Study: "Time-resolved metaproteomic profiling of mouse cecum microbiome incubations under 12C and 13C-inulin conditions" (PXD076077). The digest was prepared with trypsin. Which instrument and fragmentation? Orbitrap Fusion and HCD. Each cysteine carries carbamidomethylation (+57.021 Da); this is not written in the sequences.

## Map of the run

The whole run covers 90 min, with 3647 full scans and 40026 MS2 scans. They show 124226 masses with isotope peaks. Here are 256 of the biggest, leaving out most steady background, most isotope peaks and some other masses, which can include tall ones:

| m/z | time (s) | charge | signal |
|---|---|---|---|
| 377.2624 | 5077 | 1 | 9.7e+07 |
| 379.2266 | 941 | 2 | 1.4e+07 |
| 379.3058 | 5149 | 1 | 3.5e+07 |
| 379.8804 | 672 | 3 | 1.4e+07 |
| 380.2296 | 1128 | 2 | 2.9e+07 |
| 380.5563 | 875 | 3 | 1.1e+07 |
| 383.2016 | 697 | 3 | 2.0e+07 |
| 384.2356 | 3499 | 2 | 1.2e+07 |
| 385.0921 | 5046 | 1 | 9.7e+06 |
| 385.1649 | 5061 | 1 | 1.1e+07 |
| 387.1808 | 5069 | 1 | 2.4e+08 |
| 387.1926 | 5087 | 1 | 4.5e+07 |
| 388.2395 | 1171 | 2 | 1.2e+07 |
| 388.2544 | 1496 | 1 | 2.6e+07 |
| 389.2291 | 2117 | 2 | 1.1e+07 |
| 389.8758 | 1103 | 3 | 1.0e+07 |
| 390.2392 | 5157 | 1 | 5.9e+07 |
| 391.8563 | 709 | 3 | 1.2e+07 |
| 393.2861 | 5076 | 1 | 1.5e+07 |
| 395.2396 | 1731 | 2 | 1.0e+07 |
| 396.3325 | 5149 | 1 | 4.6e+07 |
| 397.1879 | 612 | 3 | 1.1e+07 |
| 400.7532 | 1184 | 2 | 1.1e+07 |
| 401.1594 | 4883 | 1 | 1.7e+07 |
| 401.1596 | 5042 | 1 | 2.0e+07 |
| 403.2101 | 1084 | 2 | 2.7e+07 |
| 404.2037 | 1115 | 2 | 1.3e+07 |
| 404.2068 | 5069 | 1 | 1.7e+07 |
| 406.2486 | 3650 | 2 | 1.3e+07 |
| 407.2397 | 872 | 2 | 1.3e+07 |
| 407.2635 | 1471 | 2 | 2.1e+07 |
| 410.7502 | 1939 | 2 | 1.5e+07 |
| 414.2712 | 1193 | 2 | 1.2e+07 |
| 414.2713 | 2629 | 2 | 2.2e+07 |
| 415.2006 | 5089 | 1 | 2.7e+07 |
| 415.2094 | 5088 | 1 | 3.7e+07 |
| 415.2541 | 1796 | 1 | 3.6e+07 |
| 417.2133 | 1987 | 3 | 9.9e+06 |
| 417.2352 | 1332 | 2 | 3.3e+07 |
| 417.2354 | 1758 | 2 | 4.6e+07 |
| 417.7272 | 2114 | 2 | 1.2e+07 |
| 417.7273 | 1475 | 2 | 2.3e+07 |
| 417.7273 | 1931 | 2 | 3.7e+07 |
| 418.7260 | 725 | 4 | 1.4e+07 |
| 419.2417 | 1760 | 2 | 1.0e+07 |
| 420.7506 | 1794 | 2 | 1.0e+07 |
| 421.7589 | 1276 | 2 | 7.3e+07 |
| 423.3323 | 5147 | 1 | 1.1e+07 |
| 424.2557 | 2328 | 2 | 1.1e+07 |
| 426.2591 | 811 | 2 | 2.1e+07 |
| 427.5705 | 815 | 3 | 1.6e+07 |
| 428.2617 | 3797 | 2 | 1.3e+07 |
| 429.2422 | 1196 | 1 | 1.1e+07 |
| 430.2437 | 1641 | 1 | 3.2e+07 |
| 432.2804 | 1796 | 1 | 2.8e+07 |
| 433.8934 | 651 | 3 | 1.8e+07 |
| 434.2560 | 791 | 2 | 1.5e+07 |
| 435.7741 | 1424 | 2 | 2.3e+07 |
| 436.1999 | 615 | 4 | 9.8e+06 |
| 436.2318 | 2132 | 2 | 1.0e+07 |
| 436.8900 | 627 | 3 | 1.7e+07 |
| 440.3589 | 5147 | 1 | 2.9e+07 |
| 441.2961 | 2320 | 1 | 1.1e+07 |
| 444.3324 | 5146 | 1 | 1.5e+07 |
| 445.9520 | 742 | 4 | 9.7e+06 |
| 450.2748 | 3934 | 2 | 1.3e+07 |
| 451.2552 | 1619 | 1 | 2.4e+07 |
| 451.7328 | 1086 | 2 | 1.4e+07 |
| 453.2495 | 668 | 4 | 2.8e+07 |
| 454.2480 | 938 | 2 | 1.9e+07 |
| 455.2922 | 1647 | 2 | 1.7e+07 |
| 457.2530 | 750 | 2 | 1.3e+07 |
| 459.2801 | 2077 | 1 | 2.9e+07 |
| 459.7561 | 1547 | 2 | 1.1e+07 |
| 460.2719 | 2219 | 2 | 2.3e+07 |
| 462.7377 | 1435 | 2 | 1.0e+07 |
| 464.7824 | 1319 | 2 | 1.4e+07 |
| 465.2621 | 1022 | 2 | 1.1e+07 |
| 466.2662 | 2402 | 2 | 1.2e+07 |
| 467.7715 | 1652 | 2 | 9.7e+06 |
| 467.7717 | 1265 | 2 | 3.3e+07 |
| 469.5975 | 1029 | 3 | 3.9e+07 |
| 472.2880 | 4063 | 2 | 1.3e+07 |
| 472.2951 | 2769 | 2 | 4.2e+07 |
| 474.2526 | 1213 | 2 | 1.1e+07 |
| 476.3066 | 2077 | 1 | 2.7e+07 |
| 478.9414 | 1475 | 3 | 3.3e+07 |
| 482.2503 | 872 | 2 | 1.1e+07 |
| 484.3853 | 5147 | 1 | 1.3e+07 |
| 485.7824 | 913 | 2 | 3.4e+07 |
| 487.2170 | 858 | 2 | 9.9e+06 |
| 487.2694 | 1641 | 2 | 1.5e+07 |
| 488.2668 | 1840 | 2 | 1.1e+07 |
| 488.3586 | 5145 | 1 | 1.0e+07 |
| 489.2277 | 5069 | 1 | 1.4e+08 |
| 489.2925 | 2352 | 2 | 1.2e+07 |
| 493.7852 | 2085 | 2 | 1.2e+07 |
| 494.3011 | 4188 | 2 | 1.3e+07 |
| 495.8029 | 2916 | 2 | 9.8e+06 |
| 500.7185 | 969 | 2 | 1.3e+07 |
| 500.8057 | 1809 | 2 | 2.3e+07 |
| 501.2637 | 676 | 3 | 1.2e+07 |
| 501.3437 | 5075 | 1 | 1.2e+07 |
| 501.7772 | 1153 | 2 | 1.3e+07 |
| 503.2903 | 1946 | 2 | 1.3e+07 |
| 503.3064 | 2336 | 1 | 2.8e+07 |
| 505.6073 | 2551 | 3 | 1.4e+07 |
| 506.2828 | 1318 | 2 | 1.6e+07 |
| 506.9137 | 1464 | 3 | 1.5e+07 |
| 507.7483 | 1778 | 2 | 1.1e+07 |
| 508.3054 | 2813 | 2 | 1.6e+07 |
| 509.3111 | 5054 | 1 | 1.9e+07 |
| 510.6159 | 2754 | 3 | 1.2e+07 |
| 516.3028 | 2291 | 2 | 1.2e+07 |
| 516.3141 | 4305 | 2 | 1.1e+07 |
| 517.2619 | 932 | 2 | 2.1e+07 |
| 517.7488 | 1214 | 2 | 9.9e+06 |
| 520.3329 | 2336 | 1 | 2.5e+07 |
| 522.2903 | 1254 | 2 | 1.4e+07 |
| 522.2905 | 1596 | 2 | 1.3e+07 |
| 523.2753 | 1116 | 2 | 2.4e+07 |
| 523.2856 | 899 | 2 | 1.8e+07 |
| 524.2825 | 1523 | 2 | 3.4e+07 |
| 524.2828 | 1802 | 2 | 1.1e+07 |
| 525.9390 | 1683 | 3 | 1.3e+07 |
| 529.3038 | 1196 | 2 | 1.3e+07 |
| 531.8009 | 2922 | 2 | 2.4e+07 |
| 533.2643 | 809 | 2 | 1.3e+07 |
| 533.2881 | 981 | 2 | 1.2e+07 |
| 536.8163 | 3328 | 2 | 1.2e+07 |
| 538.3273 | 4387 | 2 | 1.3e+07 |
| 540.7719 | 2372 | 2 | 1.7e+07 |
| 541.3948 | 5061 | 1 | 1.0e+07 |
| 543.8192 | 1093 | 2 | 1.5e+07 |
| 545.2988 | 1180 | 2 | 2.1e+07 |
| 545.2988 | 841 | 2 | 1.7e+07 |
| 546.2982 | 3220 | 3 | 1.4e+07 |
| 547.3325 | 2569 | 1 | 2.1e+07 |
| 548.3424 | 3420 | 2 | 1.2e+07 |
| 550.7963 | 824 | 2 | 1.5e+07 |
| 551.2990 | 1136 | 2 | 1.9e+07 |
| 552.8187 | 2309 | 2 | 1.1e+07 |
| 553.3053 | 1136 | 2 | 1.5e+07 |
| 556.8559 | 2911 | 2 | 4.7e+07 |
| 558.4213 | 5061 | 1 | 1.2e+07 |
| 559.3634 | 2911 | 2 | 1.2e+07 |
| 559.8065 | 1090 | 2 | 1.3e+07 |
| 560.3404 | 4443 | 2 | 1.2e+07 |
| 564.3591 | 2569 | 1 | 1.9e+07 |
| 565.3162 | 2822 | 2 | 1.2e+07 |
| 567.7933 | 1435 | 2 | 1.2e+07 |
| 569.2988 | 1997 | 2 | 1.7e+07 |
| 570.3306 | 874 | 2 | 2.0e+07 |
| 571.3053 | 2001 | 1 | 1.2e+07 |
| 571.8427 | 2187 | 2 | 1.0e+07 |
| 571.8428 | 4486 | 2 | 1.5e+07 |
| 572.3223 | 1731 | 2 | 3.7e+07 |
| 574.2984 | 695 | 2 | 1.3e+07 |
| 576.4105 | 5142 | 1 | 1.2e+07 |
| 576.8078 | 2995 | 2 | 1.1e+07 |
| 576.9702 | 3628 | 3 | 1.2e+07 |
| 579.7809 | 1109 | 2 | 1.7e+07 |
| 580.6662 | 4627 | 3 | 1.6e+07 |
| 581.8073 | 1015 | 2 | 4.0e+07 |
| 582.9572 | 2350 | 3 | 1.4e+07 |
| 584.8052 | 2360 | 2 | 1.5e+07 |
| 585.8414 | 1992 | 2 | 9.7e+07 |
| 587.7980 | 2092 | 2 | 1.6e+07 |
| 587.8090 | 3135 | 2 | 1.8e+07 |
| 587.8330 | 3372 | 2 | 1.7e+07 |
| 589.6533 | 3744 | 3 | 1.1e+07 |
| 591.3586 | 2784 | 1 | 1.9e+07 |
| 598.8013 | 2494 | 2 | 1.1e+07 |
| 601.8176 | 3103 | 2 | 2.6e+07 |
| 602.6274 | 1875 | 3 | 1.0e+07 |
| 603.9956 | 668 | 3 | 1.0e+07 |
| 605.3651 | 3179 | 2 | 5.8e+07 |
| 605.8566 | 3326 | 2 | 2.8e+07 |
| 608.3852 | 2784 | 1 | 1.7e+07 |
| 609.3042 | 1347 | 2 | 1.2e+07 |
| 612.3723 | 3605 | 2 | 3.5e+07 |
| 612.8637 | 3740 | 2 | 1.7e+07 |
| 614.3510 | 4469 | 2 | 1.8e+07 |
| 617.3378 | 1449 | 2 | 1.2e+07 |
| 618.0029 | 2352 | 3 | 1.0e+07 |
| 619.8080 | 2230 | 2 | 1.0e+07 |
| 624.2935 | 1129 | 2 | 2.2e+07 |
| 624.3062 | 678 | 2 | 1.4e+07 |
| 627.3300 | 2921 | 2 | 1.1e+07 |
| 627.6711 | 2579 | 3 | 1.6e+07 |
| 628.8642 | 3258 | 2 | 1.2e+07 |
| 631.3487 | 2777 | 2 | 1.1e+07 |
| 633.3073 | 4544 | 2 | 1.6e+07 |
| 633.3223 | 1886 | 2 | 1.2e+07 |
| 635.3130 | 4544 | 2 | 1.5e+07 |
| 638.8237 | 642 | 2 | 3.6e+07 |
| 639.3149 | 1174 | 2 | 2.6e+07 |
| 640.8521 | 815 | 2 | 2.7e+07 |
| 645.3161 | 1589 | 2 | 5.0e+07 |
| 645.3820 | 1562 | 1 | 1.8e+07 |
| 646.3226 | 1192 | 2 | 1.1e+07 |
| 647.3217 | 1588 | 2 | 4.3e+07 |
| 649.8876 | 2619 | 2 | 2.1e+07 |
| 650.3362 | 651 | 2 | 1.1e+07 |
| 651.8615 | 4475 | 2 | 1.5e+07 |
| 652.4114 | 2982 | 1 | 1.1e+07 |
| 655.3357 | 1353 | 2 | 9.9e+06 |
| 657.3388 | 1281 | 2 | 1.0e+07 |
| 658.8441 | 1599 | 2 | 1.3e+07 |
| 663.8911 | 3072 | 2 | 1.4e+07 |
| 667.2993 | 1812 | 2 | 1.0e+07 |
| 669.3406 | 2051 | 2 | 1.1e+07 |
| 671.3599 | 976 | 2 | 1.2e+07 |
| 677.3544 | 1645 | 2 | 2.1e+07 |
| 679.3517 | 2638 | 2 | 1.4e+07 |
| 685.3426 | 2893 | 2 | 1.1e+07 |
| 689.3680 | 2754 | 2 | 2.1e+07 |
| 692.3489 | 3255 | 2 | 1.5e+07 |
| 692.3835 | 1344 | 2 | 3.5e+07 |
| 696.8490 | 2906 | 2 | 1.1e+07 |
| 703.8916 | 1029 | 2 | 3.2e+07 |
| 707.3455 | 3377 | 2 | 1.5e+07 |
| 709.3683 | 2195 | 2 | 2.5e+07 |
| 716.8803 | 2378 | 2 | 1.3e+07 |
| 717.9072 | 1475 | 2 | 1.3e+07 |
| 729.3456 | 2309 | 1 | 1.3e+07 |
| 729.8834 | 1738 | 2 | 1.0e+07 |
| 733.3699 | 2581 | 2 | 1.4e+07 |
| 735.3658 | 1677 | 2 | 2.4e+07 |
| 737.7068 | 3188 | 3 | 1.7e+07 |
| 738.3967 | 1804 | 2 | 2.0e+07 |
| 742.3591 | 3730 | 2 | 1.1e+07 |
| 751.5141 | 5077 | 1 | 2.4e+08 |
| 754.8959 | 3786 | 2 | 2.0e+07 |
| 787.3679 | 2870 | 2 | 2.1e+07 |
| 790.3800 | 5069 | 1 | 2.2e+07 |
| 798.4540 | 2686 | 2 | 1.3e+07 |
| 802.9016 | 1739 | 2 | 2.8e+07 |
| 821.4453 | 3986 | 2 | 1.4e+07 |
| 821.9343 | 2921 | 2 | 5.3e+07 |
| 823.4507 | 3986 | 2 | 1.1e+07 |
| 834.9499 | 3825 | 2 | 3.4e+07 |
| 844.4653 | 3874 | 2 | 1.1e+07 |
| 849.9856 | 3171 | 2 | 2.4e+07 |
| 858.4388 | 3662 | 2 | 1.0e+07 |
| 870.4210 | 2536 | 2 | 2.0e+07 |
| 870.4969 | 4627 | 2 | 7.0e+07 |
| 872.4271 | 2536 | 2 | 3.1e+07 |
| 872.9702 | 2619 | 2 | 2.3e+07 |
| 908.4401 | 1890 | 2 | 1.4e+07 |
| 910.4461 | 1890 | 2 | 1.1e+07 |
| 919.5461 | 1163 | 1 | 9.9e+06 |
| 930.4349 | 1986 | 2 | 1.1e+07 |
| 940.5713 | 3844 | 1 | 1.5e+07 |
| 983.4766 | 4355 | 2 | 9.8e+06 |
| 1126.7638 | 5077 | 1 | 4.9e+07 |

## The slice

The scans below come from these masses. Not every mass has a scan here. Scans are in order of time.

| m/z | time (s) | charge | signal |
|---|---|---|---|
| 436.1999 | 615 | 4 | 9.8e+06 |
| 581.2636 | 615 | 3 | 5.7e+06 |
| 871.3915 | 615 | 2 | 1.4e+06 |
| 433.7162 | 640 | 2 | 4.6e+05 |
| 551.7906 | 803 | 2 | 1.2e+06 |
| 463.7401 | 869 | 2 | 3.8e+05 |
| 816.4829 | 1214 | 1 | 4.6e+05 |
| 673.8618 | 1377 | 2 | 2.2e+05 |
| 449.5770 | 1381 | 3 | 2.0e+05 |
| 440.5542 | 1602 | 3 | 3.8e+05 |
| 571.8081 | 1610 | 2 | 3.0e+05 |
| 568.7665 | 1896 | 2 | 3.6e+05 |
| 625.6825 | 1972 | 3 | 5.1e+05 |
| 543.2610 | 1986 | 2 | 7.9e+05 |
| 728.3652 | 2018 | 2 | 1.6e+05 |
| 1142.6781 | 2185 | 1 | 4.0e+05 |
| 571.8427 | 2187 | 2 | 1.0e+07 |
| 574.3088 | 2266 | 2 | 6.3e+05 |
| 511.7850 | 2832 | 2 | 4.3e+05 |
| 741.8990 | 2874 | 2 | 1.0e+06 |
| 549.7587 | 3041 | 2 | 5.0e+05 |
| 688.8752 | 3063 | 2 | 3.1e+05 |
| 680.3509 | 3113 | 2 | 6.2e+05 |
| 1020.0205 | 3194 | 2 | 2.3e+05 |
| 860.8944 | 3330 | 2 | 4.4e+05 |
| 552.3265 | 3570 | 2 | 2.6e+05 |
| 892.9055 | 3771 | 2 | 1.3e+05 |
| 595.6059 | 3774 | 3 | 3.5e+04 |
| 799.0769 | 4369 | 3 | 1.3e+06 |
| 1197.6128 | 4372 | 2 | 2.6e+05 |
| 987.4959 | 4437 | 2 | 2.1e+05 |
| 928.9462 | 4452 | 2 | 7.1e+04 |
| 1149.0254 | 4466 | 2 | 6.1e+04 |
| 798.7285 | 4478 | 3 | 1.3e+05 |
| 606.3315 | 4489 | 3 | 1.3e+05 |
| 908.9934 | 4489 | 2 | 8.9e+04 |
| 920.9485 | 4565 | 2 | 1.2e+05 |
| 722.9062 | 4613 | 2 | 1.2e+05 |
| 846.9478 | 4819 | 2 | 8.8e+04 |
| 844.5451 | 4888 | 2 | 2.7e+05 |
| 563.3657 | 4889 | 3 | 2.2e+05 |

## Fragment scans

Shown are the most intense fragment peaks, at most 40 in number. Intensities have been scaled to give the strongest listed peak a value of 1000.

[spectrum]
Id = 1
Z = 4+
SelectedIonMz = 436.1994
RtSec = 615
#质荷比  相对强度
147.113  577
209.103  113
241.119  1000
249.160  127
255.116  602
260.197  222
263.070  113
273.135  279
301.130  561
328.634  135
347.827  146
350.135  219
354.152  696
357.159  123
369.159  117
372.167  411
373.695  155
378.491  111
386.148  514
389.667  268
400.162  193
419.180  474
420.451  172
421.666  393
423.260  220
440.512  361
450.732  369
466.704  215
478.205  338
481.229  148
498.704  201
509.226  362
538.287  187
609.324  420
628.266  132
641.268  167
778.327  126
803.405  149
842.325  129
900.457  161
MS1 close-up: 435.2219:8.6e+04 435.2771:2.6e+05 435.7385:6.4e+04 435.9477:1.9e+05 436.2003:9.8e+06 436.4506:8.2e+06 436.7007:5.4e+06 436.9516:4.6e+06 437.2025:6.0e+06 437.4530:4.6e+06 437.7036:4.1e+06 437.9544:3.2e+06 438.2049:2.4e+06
Best candidate: HYAHM[+15.9949]DAPGHADYIK
Confidence: 99%
Not ruled out: none
Peak assignments:
  147.113 y1
  209.103 internal AH
  255.116 b4 2+
  260.197 y2
  263.070 internal M[+15.9949]D
  273.135 a2
  301.130 b2
  328.634 b5 2+
  350.135 internal ADY
  354.152 b3-H2O
  372.167 b3
  373.695 y6 2+
  378.491 b10 3+
  386.148 b6 2+
  421.666 b7 2+
  423.260 y3
  440.512 b12 3+
  450.732 y8 2+
  478.205 internal PGHAD
  481.229 a4
  498.704 b9 2+
  509.226 b4
  538.287 y4
  609.324 y5
  641.268 internal PGHADY
  778.327 b7-CH4SO
  803.405 y7
  842.325 b7
  900.457 y8

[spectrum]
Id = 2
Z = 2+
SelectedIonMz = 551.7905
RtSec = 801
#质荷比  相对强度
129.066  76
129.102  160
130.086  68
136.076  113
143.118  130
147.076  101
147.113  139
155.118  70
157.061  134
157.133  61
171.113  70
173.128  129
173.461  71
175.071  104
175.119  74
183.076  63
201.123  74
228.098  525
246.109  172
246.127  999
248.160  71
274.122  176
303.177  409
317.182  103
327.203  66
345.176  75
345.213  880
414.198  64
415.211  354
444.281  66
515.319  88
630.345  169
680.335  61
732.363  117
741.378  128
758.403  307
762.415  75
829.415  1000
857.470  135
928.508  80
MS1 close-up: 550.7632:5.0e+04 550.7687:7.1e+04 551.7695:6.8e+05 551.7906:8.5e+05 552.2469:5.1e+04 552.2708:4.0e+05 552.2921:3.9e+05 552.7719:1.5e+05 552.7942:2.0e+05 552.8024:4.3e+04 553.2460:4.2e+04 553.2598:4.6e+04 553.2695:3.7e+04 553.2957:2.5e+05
Best candidate: SSAVQDAVPTK
Confidence: 99%
Not ruled out: none
Peak assignments:
  129.102 y1-H2O
  130.086 y1-NH3
  143.118 internal AV-CO
  147.076 a2
  147.113 y1
  157.061 b2-H2O
  171.113 internal AV
  175.071 b2
  228.098 b3-H2O
  246.109 b3
  248.160 y2
  317.182 a4
  327.203 y3-H2O
  345.176 b4
  345.213 y3
  414.198 internal AVQD
  444.281 y4
  515.319 y5
  630.345 y6
  741.378 y7-NH3
  758.403 y7
  857.470 y8
  928.508 y9

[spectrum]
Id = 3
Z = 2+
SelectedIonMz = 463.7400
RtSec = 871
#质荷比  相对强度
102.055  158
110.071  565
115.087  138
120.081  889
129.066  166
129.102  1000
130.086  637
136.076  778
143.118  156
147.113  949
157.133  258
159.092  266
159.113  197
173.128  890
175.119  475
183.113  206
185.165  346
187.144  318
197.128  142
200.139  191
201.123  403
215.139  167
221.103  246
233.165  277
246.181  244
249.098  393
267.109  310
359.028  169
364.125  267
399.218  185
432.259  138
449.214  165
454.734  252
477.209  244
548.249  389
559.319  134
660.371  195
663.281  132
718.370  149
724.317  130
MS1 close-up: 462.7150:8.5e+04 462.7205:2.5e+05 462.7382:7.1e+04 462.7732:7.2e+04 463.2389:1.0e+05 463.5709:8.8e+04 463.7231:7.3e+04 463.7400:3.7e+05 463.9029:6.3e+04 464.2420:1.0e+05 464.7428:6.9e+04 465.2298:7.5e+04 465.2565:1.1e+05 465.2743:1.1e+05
Best candidate: EHDIWVK
Confidence: 99%
Not ruled out: none
Peak assignments:
  102.055 a1
  110.071 immonium H
  129.102 y1-H2O
  130.086 y1-NH3
  147.113 y1
  159.092 immonium W
  246.181 y2
  249.098 b2-H2O
  267.109 b2
  364.125 b3-H2O
  399.218 y6 2+
  432.259 y3
  454.734 precursor-H2O 2+
  477.209 b4-H2O
  660.371 y5

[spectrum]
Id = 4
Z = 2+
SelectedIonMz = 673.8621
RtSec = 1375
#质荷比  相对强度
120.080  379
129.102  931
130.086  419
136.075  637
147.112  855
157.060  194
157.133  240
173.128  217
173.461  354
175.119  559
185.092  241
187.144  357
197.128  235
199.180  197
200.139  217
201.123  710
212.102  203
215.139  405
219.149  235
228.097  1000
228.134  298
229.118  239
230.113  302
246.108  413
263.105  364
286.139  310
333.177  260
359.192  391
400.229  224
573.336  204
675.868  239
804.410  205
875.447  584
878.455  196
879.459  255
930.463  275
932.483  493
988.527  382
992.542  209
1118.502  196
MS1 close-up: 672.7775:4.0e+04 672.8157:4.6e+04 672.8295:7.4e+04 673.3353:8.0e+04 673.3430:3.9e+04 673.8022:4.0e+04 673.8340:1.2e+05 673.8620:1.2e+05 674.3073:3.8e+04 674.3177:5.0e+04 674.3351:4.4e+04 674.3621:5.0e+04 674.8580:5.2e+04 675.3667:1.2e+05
Best candidate: SSALLADKIDADK
Confidence: 99%
Not ruled out: none
Peak assignments:
  129.102 y1-H2O
  130.086 y1-NH3
  147.112 y1
  157.060 b2-H2O
  228.097 b3-H2O
  246.108 b3
  333.177 y3
  359.192 b4
  804.410 y7
  875.447 y8
  988.527 y9

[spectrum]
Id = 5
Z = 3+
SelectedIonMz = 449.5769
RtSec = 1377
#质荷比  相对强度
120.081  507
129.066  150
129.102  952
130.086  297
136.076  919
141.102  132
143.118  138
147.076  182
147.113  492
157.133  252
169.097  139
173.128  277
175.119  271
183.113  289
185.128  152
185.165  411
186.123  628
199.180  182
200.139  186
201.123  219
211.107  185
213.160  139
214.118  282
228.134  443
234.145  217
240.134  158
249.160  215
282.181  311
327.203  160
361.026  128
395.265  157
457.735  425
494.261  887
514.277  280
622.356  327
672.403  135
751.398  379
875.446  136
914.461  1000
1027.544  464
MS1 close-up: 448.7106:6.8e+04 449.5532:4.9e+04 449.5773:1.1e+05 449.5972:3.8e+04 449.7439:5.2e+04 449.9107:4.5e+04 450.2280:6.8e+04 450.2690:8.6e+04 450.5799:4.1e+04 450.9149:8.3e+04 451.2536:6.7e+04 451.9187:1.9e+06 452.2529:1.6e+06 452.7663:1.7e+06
Best candidate: SSALLADKIDADK
Confidence: 60%
Not ruled out: none
Peak assignments:
  129.102 y1-H2O
  130.086 y1-NH3
  147.076 a2
  147.113 y1
  875.446 y8

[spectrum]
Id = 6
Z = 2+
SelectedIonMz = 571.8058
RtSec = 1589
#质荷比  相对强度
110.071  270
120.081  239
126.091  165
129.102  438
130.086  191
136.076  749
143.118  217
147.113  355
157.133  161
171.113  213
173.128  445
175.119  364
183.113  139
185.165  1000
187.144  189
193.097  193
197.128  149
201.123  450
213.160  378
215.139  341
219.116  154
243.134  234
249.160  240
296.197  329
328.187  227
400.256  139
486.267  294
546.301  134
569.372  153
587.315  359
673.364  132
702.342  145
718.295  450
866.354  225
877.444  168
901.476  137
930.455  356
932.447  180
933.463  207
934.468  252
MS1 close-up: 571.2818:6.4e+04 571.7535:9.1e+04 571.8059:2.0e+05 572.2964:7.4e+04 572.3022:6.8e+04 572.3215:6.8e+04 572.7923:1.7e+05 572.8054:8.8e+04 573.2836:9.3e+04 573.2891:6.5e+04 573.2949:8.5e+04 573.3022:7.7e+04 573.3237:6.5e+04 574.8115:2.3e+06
Best candidate: VLDIDPNAASK
Confidence: 99%
Not ruled out: none
Peak assignments:
  129.102 y1-H2O
  130.086 y1-NH3
  147.113 y1
  185.165 a2
  213.160 b2
  328.187 b3
  587.315 y6
  702.342 y7
  930.455 y9

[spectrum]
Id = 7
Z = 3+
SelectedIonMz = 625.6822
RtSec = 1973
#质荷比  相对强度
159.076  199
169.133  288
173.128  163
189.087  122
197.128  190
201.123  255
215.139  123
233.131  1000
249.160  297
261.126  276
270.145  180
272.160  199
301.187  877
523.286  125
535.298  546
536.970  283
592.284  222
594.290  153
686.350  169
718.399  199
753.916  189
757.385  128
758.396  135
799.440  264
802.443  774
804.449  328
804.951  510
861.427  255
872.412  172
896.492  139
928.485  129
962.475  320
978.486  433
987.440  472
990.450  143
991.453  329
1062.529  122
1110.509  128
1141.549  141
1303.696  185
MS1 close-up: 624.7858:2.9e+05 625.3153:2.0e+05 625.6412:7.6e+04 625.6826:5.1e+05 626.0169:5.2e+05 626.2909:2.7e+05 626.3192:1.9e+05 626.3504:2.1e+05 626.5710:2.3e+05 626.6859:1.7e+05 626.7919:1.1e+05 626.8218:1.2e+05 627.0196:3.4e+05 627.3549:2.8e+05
Best candidate: SAIPAGTEIHNIELKPGK
Confidence: 90%
Not ruled out: none
Peak assignments:
  159.076 b2
  272.160 b3
  301.187 y3
  535.298 y15 3+
  718.399 y13 2+
  753.916 y14 2+
  802.443 y15 2+

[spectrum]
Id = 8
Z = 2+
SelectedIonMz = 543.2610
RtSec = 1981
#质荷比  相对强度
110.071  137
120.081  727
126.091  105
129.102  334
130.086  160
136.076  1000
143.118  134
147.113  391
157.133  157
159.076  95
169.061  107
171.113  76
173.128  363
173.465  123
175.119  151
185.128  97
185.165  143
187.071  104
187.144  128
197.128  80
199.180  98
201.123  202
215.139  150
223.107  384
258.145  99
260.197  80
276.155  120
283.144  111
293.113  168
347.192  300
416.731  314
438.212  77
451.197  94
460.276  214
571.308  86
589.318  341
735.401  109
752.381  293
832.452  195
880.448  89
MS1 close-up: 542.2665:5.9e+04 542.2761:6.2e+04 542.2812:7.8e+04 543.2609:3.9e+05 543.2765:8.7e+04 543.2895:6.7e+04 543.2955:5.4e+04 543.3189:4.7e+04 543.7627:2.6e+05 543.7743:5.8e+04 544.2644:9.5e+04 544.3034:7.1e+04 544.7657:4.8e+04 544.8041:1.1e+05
Best candidate: EGFYEIAEK
Confidence: 99%
Not ruled out: none
Peak assignments:
  120.081 immonium F
  129.102 y1-H2O
  130.086 y1-NH3
  136.076 immonium Y
  147.113 y1
  157.133 internal IA-CO
  159.076 a2
  169.061 b2-H2O
  185.128 internal IA
  187.071 b2
  258.145 y2-H2O
  276.155 y2
  293.113 internal YE
  347.192 y3
  460.276 y4
  571.308 y5-H2O
  589.318 y5
  752.381 y6

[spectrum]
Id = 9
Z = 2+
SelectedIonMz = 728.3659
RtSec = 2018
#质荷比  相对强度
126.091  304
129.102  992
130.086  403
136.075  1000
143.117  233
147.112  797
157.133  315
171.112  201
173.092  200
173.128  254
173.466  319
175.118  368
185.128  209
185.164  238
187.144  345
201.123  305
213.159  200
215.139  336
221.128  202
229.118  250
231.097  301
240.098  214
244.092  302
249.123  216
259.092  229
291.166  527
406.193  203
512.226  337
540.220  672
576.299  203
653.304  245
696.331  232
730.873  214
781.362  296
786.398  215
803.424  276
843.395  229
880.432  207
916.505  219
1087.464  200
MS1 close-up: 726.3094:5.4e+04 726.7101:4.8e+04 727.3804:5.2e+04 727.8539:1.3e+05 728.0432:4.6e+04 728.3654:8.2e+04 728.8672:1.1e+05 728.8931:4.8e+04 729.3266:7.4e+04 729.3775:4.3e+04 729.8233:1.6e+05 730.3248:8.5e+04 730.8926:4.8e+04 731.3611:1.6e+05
Best candidate: [-17.0265]-QYQHIQVAVDGSK
Confidence: 99%
Not ruled out: none
Peak assignments:
  129.102 y1-H2O
  130.086 y1-NH3
  136.075 immonium Y
  143.117 internal VA-CO
  147.112 y1
  171.112 internal VA
  291.166 y3
  406.193 y4
  512.226 a4
  540.220 b4
  576.299 y6
  653.304 b5
  781.362 b6
  786.398 y8-NH3
  803.424 y8
  880.432 b7
  916.505 y9

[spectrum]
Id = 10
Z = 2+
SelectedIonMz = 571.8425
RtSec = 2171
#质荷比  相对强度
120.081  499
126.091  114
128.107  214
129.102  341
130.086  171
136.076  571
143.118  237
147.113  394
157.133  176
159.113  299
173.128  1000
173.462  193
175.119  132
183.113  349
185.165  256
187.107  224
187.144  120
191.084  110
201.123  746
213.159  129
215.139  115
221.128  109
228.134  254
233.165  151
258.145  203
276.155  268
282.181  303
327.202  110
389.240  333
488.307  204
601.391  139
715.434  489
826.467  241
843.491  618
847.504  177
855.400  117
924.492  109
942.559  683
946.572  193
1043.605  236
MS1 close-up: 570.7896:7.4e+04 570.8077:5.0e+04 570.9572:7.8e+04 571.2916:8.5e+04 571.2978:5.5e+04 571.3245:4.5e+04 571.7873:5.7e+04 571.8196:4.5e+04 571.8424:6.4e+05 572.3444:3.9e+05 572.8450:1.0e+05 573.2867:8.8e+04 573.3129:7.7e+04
Best candidate: VTVQNLVIEK
Confidence: 99%
Not ruled out: none
Peak assignments:
  129.102 y1-H2O
  130.086 y1-NH3
  147.113 y1
  173.128 a2
  183.113 b2-H2O
  185.165 internal LV-CO
  201.123 b2
  213.159 internal LV
  228.134 internal VQ
  258.145 y2-H2O
  276.155 y2
  282.181 b3-H2O
  327.202 internal NLV
  389.240 y3
  488.307 y4
  601.391 y5
  715.434 y6
  826.467 y7-NH3
  843.491 y7
  942.559 y8
  1043.605 y9

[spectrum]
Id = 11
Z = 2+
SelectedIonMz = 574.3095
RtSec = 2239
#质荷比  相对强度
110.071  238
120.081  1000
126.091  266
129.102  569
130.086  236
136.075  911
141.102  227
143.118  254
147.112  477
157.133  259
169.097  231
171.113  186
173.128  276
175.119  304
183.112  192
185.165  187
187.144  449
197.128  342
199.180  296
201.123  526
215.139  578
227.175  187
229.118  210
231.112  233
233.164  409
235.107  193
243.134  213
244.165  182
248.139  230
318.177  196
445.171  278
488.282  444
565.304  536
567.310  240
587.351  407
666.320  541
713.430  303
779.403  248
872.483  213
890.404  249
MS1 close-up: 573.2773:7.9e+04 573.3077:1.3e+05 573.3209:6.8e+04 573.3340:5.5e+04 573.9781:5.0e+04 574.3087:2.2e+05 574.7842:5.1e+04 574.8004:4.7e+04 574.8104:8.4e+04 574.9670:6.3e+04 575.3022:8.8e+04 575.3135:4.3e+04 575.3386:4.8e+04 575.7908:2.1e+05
Best candidate: QFADVVGLNGK
Confidence: 99%
Not ruled out: none
Peak assignments:
  120.081 immonium F
  129.102 y1-H2O
  130.086 y1-NH3
  147.112 y1
  248.139 a2
  318.177 y3
  445.171 b4-NH3
  488.282 y5
  565.304 precursor-H2O 2+
  587.351 y6
  872.483 y9

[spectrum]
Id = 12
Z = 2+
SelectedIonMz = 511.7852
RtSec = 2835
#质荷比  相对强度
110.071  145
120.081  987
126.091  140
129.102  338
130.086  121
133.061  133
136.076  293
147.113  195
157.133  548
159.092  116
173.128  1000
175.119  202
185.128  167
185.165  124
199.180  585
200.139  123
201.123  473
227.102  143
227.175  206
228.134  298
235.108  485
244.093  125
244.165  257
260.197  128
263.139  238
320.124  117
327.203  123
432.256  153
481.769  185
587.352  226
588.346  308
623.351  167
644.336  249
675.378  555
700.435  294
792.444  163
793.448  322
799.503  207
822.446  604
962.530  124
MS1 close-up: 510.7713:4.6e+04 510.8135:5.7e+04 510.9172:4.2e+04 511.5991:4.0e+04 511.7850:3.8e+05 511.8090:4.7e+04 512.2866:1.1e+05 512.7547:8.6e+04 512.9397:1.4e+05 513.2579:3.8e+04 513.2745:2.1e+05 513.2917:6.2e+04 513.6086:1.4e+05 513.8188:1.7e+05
Best candidate: ALYSGVSGLR
Confidence: 90%
Not ruled out: none
Peak assignments:
  136.076 immonium Y
  157.133 a2
  175.119 y1
  185.128 b2
  432.256 y4
  588.346 y6
  675.378 y7

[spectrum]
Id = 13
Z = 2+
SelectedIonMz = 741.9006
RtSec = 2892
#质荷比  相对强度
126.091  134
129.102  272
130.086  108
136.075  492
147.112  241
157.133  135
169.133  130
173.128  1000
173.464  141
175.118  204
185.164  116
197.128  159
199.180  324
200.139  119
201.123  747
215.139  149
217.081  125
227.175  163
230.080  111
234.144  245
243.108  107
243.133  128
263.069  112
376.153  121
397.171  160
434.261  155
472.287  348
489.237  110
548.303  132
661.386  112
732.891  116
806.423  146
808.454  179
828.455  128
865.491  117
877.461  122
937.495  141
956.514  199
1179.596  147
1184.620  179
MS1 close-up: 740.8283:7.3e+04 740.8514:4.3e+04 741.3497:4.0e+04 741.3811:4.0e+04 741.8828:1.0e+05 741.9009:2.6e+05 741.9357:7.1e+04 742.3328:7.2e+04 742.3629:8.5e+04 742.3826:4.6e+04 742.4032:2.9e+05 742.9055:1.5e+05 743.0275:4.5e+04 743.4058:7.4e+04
Best candidate: QGIDIQENIPLSR
Confidence: 90%
Not ruled out: none
Peak assignments:
  175.118 y1
  397.171 b4-NH3
  472.287 y4
  732.891 precursor-H2O 2+
  828.455 y7
  956.514 y8
  1184.620 y10

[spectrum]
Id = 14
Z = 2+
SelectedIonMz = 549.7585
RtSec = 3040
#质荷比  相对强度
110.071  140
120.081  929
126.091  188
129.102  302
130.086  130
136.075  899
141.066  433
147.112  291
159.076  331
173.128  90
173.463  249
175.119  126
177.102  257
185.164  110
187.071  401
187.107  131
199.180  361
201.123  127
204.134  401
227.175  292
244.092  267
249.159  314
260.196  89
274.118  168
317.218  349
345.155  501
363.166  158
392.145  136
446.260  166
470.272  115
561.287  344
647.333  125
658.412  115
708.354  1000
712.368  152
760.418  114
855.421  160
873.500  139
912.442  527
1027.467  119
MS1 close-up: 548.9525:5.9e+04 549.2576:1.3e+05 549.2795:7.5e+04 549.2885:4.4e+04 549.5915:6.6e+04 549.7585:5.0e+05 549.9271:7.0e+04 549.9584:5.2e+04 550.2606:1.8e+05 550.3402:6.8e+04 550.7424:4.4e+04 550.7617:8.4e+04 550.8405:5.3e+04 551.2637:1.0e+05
Best candidate: ADGFFDELGK
Confidence: 99%
Not ruled out: none
Peak assignments:
  120.081 immonium F
  129.102 y1-H2O
  130.086 y1-NH3
  147.112 y1
  159.076 a2
  187.071 b2
  187.107 y2-NH3
  204.134 y2
  244.092 b3
  317.218 y3
  392.145 internal FDE
  446.260 y4
  561.287 y5
  708.354 y6
  855.421 y7
  912.442 y8
  1027.467 y9

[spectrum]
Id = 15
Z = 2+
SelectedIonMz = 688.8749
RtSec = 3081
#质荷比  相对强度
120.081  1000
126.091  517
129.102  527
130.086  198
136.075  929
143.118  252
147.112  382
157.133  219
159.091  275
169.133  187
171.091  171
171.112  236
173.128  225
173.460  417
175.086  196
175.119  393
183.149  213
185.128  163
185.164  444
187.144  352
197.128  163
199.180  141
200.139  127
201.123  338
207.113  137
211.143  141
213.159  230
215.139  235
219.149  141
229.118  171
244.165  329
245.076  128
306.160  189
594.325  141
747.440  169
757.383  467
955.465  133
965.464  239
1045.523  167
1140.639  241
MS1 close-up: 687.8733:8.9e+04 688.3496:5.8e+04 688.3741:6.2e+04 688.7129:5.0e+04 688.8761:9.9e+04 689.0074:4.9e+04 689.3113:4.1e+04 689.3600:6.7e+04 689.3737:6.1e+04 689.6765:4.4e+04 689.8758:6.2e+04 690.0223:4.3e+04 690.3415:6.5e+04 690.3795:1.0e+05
Best candidate: unidentified

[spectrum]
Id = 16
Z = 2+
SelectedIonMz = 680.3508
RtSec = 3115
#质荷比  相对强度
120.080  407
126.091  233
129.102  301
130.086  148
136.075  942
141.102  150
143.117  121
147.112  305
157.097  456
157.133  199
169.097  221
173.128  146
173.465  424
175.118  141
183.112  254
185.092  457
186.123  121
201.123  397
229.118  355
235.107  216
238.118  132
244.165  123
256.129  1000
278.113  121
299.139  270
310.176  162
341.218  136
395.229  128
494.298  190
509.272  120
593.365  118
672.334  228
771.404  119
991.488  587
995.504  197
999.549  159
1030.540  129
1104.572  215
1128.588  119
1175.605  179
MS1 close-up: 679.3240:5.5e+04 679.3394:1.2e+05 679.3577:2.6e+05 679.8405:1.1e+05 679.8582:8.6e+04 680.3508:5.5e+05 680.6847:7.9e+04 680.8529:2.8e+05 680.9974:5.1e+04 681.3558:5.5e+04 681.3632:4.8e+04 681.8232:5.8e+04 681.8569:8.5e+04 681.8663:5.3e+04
Best candidate: SPALGYVYNTFK
Confidence: 99%
Not ruled out: none
Peak assignments:
  120.080 immonium F
  129.102 y1-H2O
  130.086 y1-NH3
  136.075 immonium Y
  141.102 internal PA-CO
  147.112 y1
  157.097 a2
  169.097 internal PA
  185.092 b2
  238.118 b3-H2O
  256.129 b3
  278.113 internal YN
  395.229 y3
  509.272 y4
  672.334 y5
  771.404 y6
  991.488 y8
  1104.572 y9
  1175.605 y10

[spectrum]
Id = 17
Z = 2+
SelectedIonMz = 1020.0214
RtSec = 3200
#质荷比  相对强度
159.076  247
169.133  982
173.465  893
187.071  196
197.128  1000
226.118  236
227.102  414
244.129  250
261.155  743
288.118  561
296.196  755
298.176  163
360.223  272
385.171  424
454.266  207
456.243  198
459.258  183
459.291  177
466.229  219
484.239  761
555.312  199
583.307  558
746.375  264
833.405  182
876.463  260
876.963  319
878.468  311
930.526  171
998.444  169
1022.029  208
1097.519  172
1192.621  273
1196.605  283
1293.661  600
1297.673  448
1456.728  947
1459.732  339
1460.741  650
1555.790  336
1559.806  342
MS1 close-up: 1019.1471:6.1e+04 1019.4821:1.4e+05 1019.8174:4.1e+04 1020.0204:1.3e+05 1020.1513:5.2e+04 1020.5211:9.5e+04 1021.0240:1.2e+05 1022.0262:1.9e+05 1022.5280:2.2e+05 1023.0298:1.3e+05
Best candidate: TGEPVVYTFDDKLDVVNK
Confidence: 99%
Not ruled out: none
Peak assignments:
  159.076 b2
  169.133 internal PV-CO
  187.071 internal GE
  197.128 internal PV
  227.102 internal EP
  244.129 y2-NH3
  261.155 y2
  288.118 b3
  296.196 internal PVV
  360.223 y3
  385.171 b4
  456.243 a5
  459.258 internal PVVY
  459.291 y4
  466.229 b5-H2O
  484.239 b5
  555.312 a6
  583.307 b6
  746.375 b7
  876.463 y15 2+
  876.963 y15 2+ 13C
  930.526 y8
  1192.621 y10
  1293.661 y11
  1456.728 y12
  1555.790 y13

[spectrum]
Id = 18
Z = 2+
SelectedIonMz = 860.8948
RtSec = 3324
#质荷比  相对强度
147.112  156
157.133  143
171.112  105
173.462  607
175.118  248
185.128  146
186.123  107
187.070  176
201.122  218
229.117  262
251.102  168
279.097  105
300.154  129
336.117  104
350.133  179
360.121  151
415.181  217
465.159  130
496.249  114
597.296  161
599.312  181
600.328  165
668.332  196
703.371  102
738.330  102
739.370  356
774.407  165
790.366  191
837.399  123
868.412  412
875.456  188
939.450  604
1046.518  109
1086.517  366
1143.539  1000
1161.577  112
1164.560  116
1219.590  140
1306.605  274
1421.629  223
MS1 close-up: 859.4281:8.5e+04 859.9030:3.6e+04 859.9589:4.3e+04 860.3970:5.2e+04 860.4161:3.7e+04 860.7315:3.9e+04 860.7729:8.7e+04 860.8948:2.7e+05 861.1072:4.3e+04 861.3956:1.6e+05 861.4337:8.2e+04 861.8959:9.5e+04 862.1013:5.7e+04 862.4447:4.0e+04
Best candidate: ADIDYGFAEAATTYGR
Confidence: 99%
Not ruled out: none
Peak assignments:
  175.118 y1
  187.070 b2
  201.122 internal DI-CO
  229.117 internal DI
  251.102 internal DY-CO
  279.097 internal DY
  300.154 b3
  336.117 internal DYG
  415.181 b4
  496.249 y4
  597.296 y5
  668.332 y6
  739.370 y7
  868.412 y8
  939.450 y9
  1086.517 y10
  1143.539 y11
  1306.605 y12
  1421.629 y13

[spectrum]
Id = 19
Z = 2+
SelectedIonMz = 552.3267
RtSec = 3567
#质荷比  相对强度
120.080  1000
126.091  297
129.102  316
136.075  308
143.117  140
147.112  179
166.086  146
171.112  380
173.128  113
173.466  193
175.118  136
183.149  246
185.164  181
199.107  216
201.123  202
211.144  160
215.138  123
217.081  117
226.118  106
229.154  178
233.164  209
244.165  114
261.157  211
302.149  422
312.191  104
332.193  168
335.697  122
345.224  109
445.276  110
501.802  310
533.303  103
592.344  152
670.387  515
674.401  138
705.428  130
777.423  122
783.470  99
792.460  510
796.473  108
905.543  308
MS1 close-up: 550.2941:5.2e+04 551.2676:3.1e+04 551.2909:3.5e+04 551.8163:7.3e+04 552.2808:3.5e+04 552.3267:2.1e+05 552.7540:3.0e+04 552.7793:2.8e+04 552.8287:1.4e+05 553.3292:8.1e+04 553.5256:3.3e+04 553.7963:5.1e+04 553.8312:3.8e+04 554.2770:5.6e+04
Best candidate: TPLSLFLANK
Confidence: 99%
Not ruled out: none
Peak assignments:
  120.080 immonium F
  129.102 y1-H2O
  147.112 y1
  171.112 a2
  173.128 internal LS-CO
  183.149 internal PL-CO
  199.107 b2
  201.123 internal LS
  211.144 internal PL
  261.157 y2
  312.191 b3
  332.193 y3
  445.276 y4
  501.802 y9 2+
  592.344 y5
  705.428 y6
  792.460 y7
  905.543 y8

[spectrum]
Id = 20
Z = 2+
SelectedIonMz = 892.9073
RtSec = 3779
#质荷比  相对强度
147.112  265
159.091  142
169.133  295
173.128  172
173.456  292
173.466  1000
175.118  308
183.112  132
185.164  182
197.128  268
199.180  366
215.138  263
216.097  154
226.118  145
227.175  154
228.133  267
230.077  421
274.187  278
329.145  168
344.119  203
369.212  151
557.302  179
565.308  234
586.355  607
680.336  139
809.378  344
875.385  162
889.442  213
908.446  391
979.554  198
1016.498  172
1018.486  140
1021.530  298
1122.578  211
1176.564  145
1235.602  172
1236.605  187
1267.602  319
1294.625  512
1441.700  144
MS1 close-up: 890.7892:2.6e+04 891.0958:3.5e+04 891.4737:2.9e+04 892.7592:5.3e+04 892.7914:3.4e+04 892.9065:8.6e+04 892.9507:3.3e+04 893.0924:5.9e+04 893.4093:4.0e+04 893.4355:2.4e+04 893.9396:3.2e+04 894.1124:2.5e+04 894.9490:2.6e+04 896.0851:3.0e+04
Best candidate: DNNFGDTLVEDYNLR
Confidence: 99%
Not ruled out: none
Peak assignments:
  175.118 y1
  230.077 b2
  344.119 b3
  565.308 y4
  680.336 y5
  809.378 y6
  908.446 y7
  1021.530 y8
  1122.578 y9
  1294.625 y11
  1441.700 y12

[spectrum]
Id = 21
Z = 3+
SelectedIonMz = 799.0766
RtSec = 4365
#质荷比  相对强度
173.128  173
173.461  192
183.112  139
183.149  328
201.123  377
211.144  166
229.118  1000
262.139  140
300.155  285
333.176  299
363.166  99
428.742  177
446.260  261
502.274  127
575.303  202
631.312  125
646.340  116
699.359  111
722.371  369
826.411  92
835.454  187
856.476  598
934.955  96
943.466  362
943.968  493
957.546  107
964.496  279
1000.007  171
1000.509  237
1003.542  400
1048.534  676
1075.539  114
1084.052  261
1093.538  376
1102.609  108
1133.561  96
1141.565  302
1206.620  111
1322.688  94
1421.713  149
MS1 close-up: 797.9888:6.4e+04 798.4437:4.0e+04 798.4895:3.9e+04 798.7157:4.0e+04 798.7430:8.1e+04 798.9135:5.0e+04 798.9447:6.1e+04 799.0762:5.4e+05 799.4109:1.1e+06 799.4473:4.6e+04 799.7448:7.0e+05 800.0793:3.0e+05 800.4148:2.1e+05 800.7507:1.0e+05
Best candidate: SISVQNPTSSAGYVFPIAELGEK as its M+1 isotope
Confidence: 85%
Not ruled out: none
Peak assignments:
  173.128 a2
  183.112 b2-H2O
  201.123 b2
  300.155 internal ELG
  333.176 y3
  428.742 y8 2+
  446.260 y4
  502.274 y9 2+
  575.303 y5
  646.340 y6
  826.411 y16-NH3 2+
  856.476 y8
  1003.542 y9
  1102.609 y10
  1322.688 y12

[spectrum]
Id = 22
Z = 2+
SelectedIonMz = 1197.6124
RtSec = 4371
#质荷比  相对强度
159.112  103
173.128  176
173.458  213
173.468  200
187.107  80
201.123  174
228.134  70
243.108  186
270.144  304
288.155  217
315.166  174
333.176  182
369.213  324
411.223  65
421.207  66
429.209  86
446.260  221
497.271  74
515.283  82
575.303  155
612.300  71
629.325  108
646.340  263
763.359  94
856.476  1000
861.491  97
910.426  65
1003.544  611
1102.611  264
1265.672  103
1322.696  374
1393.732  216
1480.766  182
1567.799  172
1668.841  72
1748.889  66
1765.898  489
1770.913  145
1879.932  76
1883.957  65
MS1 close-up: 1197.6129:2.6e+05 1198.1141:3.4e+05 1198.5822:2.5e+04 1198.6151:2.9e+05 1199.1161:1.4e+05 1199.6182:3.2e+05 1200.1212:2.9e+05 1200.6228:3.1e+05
Best candidate: SISVQNPTSSAGYVFPIAELGEK
Confidence: 99%
Not ruled out: none
Peak assignments:
  159.112 internal SV-CO
  173.128 a2
  187.107 internal SV
  201.123 b2
  228.134 internal VQ
  243.108 internal QN
  270.144 b3-H2O
  288.155 b3
  315.166 y3-H2O
  333.176 y3
  369.213 b4-H2O
  411.223 internal PIAE
  429.209 internal SVQN
  446.260 y4
  497.271 b5-H2O
  515.283 b5
  575.303 y5
  612.300 b6-NH3
  629.325 b6
  646.340 y6
  856.476 y8
  1003.544 y9
  1102.611 y10
  1265.672 y11
  1322.696 y12
  1393.732 y13
  1480.766 y14
  1567.799 y15
  1668.841 y16
  1748.889 b17
  1765.898 y17
  1879.932 y18

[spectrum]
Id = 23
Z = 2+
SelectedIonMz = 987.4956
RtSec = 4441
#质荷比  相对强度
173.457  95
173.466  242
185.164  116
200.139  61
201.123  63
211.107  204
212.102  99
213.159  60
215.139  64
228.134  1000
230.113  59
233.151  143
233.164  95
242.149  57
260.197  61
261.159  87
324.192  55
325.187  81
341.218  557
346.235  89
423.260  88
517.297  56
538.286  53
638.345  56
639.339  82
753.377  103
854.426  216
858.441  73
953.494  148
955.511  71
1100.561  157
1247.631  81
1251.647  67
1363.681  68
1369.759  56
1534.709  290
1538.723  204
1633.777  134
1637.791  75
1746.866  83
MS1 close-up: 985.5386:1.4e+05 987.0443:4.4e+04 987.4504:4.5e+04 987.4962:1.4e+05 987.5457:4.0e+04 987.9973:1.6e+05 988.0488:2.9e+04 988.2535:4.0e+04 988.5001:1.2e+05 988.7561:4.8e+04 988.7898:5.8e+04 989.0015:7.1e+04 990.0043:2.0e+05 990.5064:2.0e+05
Best candidate: VQLVGDDFFVTNTDYLK
Confidence: 99%
Not ruled out: none
Peak assignments:
  185.164 internal LV-CO
  200.139 a2
  201.123 internal VT
  211.107 b2-NH3
  213.159 internal LV
  228.134 b2
  242.149 internal QL
  260.197 y2
  324.192 b3-NH3
  341.218 b3
  423.260 y3
  538.286 y4
  639.339 y5
  753.377 y6
  854.426 y7
  953.494 y8
  1100.561 y9
  1247.631 y10
  1534.709 y13
  1633.777 y14
  1746.866 y15

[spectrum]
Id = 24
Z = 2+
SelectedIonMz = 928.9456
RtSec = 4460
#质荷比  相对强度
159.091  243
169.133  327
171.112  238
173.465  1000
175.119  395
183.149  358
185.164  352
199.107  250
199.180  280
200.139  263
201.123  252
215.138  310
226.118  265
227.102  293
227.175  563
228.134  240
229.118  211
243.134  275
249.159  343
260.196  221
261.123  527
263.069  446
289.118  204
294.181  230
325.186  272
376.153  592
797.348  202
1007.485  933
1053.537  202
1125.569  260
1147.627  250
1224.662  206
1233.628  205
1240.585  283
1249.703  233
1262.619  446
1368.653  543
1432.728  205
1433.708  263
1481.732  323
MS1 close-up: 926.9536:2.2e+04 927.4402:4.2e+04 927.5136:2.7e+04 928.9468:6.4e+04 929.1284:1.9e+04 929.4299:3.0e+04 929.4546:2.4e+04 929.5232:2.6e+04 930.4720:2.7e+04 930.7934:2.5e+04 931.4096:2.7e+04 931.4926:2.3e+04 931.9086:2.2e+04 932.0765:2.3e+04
Best candidate: M[+15.9949]DILGADFYNAVDQIR
Confidence: 90%
Not ruled out: none
Peak assignments:
  175.119 y1
  263.069 b2
  376.153 b3
  1125.569 y9
  1240.585 y10
  1368.653 y12
  1481.732 y13

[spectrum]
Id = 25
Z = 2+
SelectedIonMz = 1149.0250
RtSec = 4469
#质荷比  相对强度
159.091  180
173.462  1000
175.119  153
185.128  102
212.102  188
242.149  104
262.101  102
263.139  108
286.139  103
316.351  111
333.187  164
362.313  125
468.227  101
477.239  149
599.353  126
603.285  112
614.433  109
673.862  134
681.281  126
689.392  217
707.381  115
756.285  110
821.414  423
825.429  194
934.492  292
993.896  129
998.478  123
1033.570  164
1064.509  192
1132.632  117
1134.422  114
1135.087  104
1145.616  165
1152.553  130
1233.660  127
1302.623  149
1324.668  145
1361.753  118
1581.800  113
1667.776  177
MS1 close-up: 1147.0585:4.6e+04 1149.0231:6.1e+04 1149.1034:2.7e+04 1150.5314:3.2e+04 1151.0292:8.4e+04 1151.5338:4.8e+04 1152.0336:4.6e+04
Best candidate: DGLDEDCMQTVVLPYIDSAR
Confidence: 90%
Not ruled out: none
Peak assignments:
  175.119 y1
  286.139 b3
  333.187 y3
  821.414 y7
  934.492 y8
  1033.570 y9
  1132.632 y10

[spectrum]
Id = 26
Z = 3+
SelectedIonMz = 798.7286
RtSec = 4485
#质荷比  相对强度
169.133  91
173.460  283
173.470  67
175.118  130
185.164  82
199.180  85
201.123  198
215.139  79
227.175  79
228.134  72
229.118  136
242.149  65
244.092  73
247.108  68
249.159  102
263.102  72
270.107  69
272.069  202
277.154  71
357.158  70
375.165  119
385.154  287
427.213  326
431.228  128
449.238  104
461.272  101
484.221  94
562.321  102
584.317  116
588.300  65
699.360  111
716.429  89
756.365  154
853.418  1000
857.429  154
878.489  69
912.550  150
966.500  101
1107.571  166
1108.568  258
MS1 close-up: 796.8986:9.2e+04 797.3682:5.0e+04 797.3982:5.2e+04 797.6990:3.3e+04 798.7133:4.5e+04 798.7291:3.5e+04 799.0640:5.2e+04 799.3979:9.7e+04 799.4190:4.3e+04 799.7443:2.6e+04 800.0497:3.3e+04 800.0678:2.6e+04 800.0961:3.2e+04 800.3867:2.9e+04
Best candidate: DLLSEYEFPGDDTPVIQGSALK
Confidence: 60%
Not ruled out: none
Peak assignments:
  201.123 a2
  229.118 b2
  699.360 y14 2+
  716.429 y7
  912.550 y9

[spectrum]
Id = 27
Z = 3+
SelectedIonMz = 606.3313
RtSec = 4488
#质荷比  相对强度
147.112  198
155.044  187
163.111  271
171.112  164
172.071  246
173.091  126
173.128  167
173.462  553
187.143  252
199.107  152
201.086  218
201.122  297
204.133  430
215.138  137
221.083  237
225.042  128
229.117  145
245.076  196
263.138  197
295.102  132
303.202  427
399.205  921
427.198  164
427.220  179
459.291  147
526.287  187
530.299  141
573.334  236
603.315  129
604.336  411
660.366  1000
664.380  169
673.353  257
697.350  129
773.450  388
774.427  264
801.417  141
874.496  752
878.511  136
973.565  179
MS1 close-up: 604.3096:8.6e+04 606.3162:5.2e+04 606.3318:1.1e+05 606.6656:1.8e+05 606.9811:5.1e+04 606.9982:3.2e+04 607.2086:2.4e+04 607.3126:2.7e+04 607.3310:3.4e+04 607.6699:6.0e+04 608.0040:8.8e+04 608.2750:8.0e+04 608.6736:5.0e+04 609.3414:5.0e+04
Best candidate: GNPTVEVFVTLSNGVVGK
Confidence: 99%
Not ruled out: none
Peak assignments:
  147.112 y1
  155.044 b2-NH3
  171.112 internal PT-CO
  172.071 b2
  173.128 internal TV-CO
  187.143 internal TL-CO
  199.107 internal PT
  201.122 internal TV
  204.133 y2
  215.138 internal TL
  229.117 internal VE
  303.202 y3
  427.220 internal PTVE
  459.291 y5
  526.287 internal PTVEV
  573.334 y6
  660.366 y7
  673.353 internal PTVEVF
  697.350 b7
  773.450 y8
  874.496 y9
  973.565 y10

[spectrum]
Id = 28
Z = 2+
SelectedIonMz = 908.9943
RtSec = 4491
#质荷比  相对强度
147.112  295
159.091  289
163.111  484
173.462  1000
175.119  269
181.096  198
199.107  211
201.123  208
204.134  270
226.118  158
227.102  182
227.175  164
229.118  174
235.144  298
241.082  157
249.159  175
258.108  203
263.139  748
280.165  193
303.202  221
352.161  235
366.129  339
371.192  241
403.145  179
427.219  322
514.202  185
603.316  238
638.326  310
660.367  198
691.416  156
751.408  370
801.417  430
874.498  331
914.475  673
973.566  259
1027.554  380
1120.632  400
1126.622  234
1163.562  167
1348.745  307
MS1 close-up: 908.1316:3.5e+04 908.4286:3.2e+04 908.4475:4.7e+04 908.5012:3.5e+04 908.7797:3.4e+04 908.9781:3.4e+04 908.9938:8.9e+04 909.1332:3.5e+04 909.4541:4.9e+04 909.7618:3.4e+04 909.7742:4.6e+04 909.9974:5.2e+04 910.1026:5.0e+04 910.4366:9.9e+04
The same neutral mass as scan 27, in a different charge state and at about the same time. The peaks in common include that scan's y1, y2, y3, y7, y9 and y10.
Best candidate: GNPTVEVFVTLSNGVVGK
Confidence: 90%
Not ruled out: none
Peak assignments:
  147.112 y1
  204.134 y2
  303.202 y3
  352.161 b4-H2O
  427.219 internal PTVE
  660.367 y7
  874.498 y9
  973.566 y10
  1120.632 y11
  1348.745 y13

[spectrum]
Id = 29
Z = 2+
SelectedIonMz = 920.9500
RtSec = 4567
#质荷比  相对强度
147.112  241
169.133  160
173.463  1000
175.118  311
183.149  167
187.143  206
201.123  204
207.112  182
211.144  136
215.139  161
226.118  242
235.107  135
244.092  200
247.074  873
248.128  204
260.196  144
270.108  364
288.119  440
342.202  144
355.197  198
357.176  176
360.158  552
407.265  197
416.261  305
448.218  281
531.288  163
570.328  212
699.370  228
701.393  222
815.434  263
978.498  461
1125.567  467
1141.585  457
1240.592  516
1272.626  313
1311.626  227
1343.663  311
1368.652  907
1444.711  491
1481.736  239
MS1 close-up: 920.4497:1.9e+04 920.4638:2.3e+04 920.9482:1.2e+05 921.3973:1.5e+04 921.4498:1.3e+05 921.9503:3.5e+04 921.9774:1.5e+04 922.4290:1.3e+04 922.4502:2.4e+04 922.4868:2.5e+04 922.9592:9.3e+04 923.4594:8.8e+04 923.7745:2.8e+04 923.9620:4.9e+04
Against scan 24, this peptide measures about 15.99 Da lighter. The peaks in common include that scan's y1, y9, y10, y12 and y13. Shifted by that mass: that scan's b2 to 247.074, b3 to 360.158.
Best candidate: MDILGADFYNAVDQIR
Confidence: 99%
Not ruled out: none
Peak assignments:
  175.118 y1
  244.092 internal DQ
  247.074 b2
  342.202 internal DIL
  357.176 internal DQI
  360.158 b3
  416.261 y3
  448.218 internal YNAV
  531.288 y4
  701.393 y6
  815.434 y7
  978.498 y8
  1125.567 y9
  1240.592 y10
  1311.626 y11
  1368.652 y12
  1481.736 y13

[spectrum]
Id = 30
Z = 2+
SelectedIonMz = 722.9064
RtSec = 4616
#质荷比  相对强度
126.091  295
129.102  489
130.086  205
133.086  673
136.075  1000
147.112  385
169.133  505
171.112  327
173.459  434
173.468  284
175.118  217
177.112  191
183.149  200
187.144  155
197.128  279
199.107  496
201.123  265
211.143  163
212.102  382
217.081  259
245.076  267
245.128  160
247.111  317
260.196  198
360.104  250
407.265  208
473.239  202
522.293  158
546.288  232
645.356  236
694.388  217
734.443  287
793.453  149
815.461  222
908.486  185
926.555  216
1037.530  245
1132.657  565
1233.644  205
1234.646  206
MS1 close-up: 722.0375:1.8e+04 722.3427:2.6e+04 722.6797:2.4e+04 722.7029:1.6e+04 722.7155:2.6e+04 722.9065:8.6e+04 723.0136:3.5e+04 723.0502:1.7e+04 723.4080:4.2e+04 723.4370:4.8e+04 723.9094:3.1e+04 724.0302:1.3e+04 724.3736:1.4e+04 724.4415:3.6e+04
Best candidate: TPNPTTVVLDFLK
Confidence: 99%
Not ruled out: none
Peak assignments:
  129.102 y1-H2O
  130.086 y1-NH3
  147.112 y1
  171.112 a2
  199.107 b2
  260.196 y2
  407.265 y3
  522.293 y4
  734.443 y6
  1132.657 y10

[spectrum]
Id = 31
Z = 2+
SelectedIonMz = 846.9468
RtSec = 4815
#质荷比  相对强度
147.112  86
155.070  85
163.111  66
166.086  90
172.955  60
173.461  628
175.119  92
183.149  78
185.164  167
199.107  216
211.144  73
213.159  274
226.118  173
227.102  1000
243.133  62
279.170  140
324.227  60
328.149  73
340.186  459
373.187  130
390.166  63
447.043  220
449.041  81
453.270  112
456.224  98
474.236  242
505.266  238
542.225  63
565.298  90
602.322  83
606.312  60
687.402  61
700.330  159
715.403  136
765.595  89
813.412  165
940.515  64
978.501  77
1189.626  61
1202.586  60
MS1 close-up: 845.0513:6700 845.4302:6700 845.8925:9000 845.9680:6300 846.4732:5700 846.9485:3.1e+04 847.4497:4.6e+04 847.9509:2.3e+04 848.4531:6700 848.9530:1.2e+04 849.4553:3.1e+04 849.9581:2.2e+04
Best candidate: IVYPELPQFTPEIF
Confidence: 99%
Not ruled out: none
Peak assignments:
  166.086 y1
  185.164 a2
  213.159 b2
  279.170 y2
  328.149 internal TPE
  340.186 internal PEL
  373.187 internal PQF
  390.166 internal YPE
  474.236 internal PQFT
  505.266 y4
  565.298 internal PELPQ
  602.322 b5
  606.312 y5
  700.330 internal PQFTPE
  715.403 b6
  940.515 b8
  978.501 y8

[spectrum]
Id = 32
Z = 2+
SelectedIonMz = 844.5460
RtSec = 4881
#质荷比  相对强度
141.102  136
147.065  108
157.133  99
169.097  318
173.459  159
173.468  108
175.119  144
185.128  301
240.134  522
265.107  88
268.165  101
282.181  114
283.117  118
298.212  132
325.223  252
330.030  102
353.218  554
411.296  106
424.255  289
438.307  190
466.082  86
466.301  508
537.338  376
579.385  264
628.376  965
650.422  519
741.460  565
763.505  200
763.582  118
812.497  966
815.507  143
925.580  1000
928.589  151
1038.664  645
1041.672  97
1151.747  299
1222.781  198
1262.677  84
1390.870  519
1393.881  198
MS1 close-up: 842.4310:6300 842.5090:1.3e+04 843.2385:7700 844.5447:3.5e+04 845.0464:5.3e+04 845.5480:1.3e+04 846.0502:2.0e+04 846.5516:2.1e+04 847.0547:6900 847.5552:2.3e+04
Best candidate: IAIPAALLLAIPASVVR
Confidence: 99%
Not ruled out: none
Peak assignments:
  141.102 internal PA-CO
  157.133 a2
  169.097 internal PA
  175.119 y1
  185.128 b2
  240.134 internal PAA
  282.181 internal AIP
  298.212 b3
  353.218 internal AIPA
  411.296 internal ALLL
  438.307 a5
  466.301 b5
  537.338 b6
  579.385 internal PAALLL
  628.376 y6
  650.422 b7
  741.460 y7
  763.505 b8
  812.497 y8
  925.580 y9
  1038.664 y10
  1151.747 y11
  1222.781 y12
  1390.870 y14

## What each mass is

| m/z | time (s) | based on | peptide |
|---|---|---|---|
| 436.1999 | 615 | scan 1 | HYAHM[+15.9949]DAPGHADYIK |
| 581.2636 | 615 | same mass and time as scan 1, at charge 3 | HYAHM[+15.9949]DAPGHADYIK |
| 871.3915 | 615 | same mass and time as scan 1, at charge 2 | HYAHM[+15.9949]DAPGHADYIK |
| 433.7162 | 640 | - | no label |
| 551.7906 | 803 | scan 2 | SSAVQDAVPTK |
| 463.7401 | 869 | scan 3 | EHDIWVK |
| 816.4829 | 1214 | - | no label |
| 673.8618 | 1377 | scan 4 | SSALLADKIDADK |
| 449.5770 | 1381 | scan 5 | SSALLADKIDADK (uncertain) |
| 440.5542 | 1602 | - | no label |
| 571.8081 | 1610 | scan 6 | VLDIDPNAASK |
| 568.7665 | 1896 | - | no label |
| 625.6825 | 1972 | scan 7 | SAIPAGTEIHNIELKPGK |
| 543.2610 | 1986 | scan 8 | EGFYEIAEK |
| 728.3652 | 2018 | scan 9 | [-17.0265]-QYQHIQVAVDGSK |
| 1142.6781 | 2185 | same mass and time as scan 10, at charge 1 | VTVQNLVIEK |
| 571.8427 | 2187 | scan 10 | VTVQNLVIEK |
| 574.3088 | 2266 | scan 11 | QFADVVGLNGK |
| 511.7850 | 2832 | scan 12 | ALYSGVSGLR |
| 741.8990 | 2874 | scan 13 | QGIDIQENIPLSR |
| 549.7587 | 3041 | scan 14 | ADGFFDELGK |
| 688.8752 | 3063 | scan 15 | no label |
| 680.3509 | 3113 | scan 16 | SPALGYVYNTFK |
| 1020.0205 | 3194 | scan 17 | TGEPVVYTFDDKLDVVNK |
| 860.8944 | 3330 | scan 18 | ADIDYGFAEAATTYGR |
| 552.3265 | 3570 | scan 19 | TPLSLFLANK |
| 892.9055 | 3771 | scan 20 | DNNFGDTLVEDYNLR |
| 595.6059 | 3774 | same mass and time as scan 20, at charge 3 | DNNFGDTLVEDYNLR |
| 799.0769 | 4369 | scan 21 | SISVQNPTSSAGYVFPIAELGEK as its M+1 isotope |
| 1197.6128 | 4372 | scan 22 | SISVQNPTSSAGYVFPIAELGEK |
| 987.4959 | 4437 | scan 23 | VQLVGDDFFVTNTDYLK |
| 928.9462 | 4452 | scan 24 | M[+15.9949]DILGADFYNAVDQIR |
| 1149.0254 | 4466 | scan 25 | DGLDEDCMQTVVLPYIDSAR |
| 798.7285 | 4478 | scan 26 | DLLSEYEFPGDDTPVIQGSALK (uncertain) |
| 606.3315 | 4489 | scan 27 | GNPTVEVFVTLSNGVVGK |
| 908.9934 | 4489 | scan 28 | GNPTVEVFVTLSNGVVGK |
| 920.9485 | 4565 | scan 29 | MDILGADFYNAVDQIR |
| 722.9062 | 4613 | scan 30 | TPNPTTVVLDFLK |
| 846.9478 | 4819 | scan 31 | IVYPELPQFTPEIF |
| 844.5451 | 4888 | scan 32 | IAIPAALLLAIPASVVR |
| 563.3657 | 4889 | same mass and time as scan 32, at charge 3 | IAIPAALLLAIPASVVR |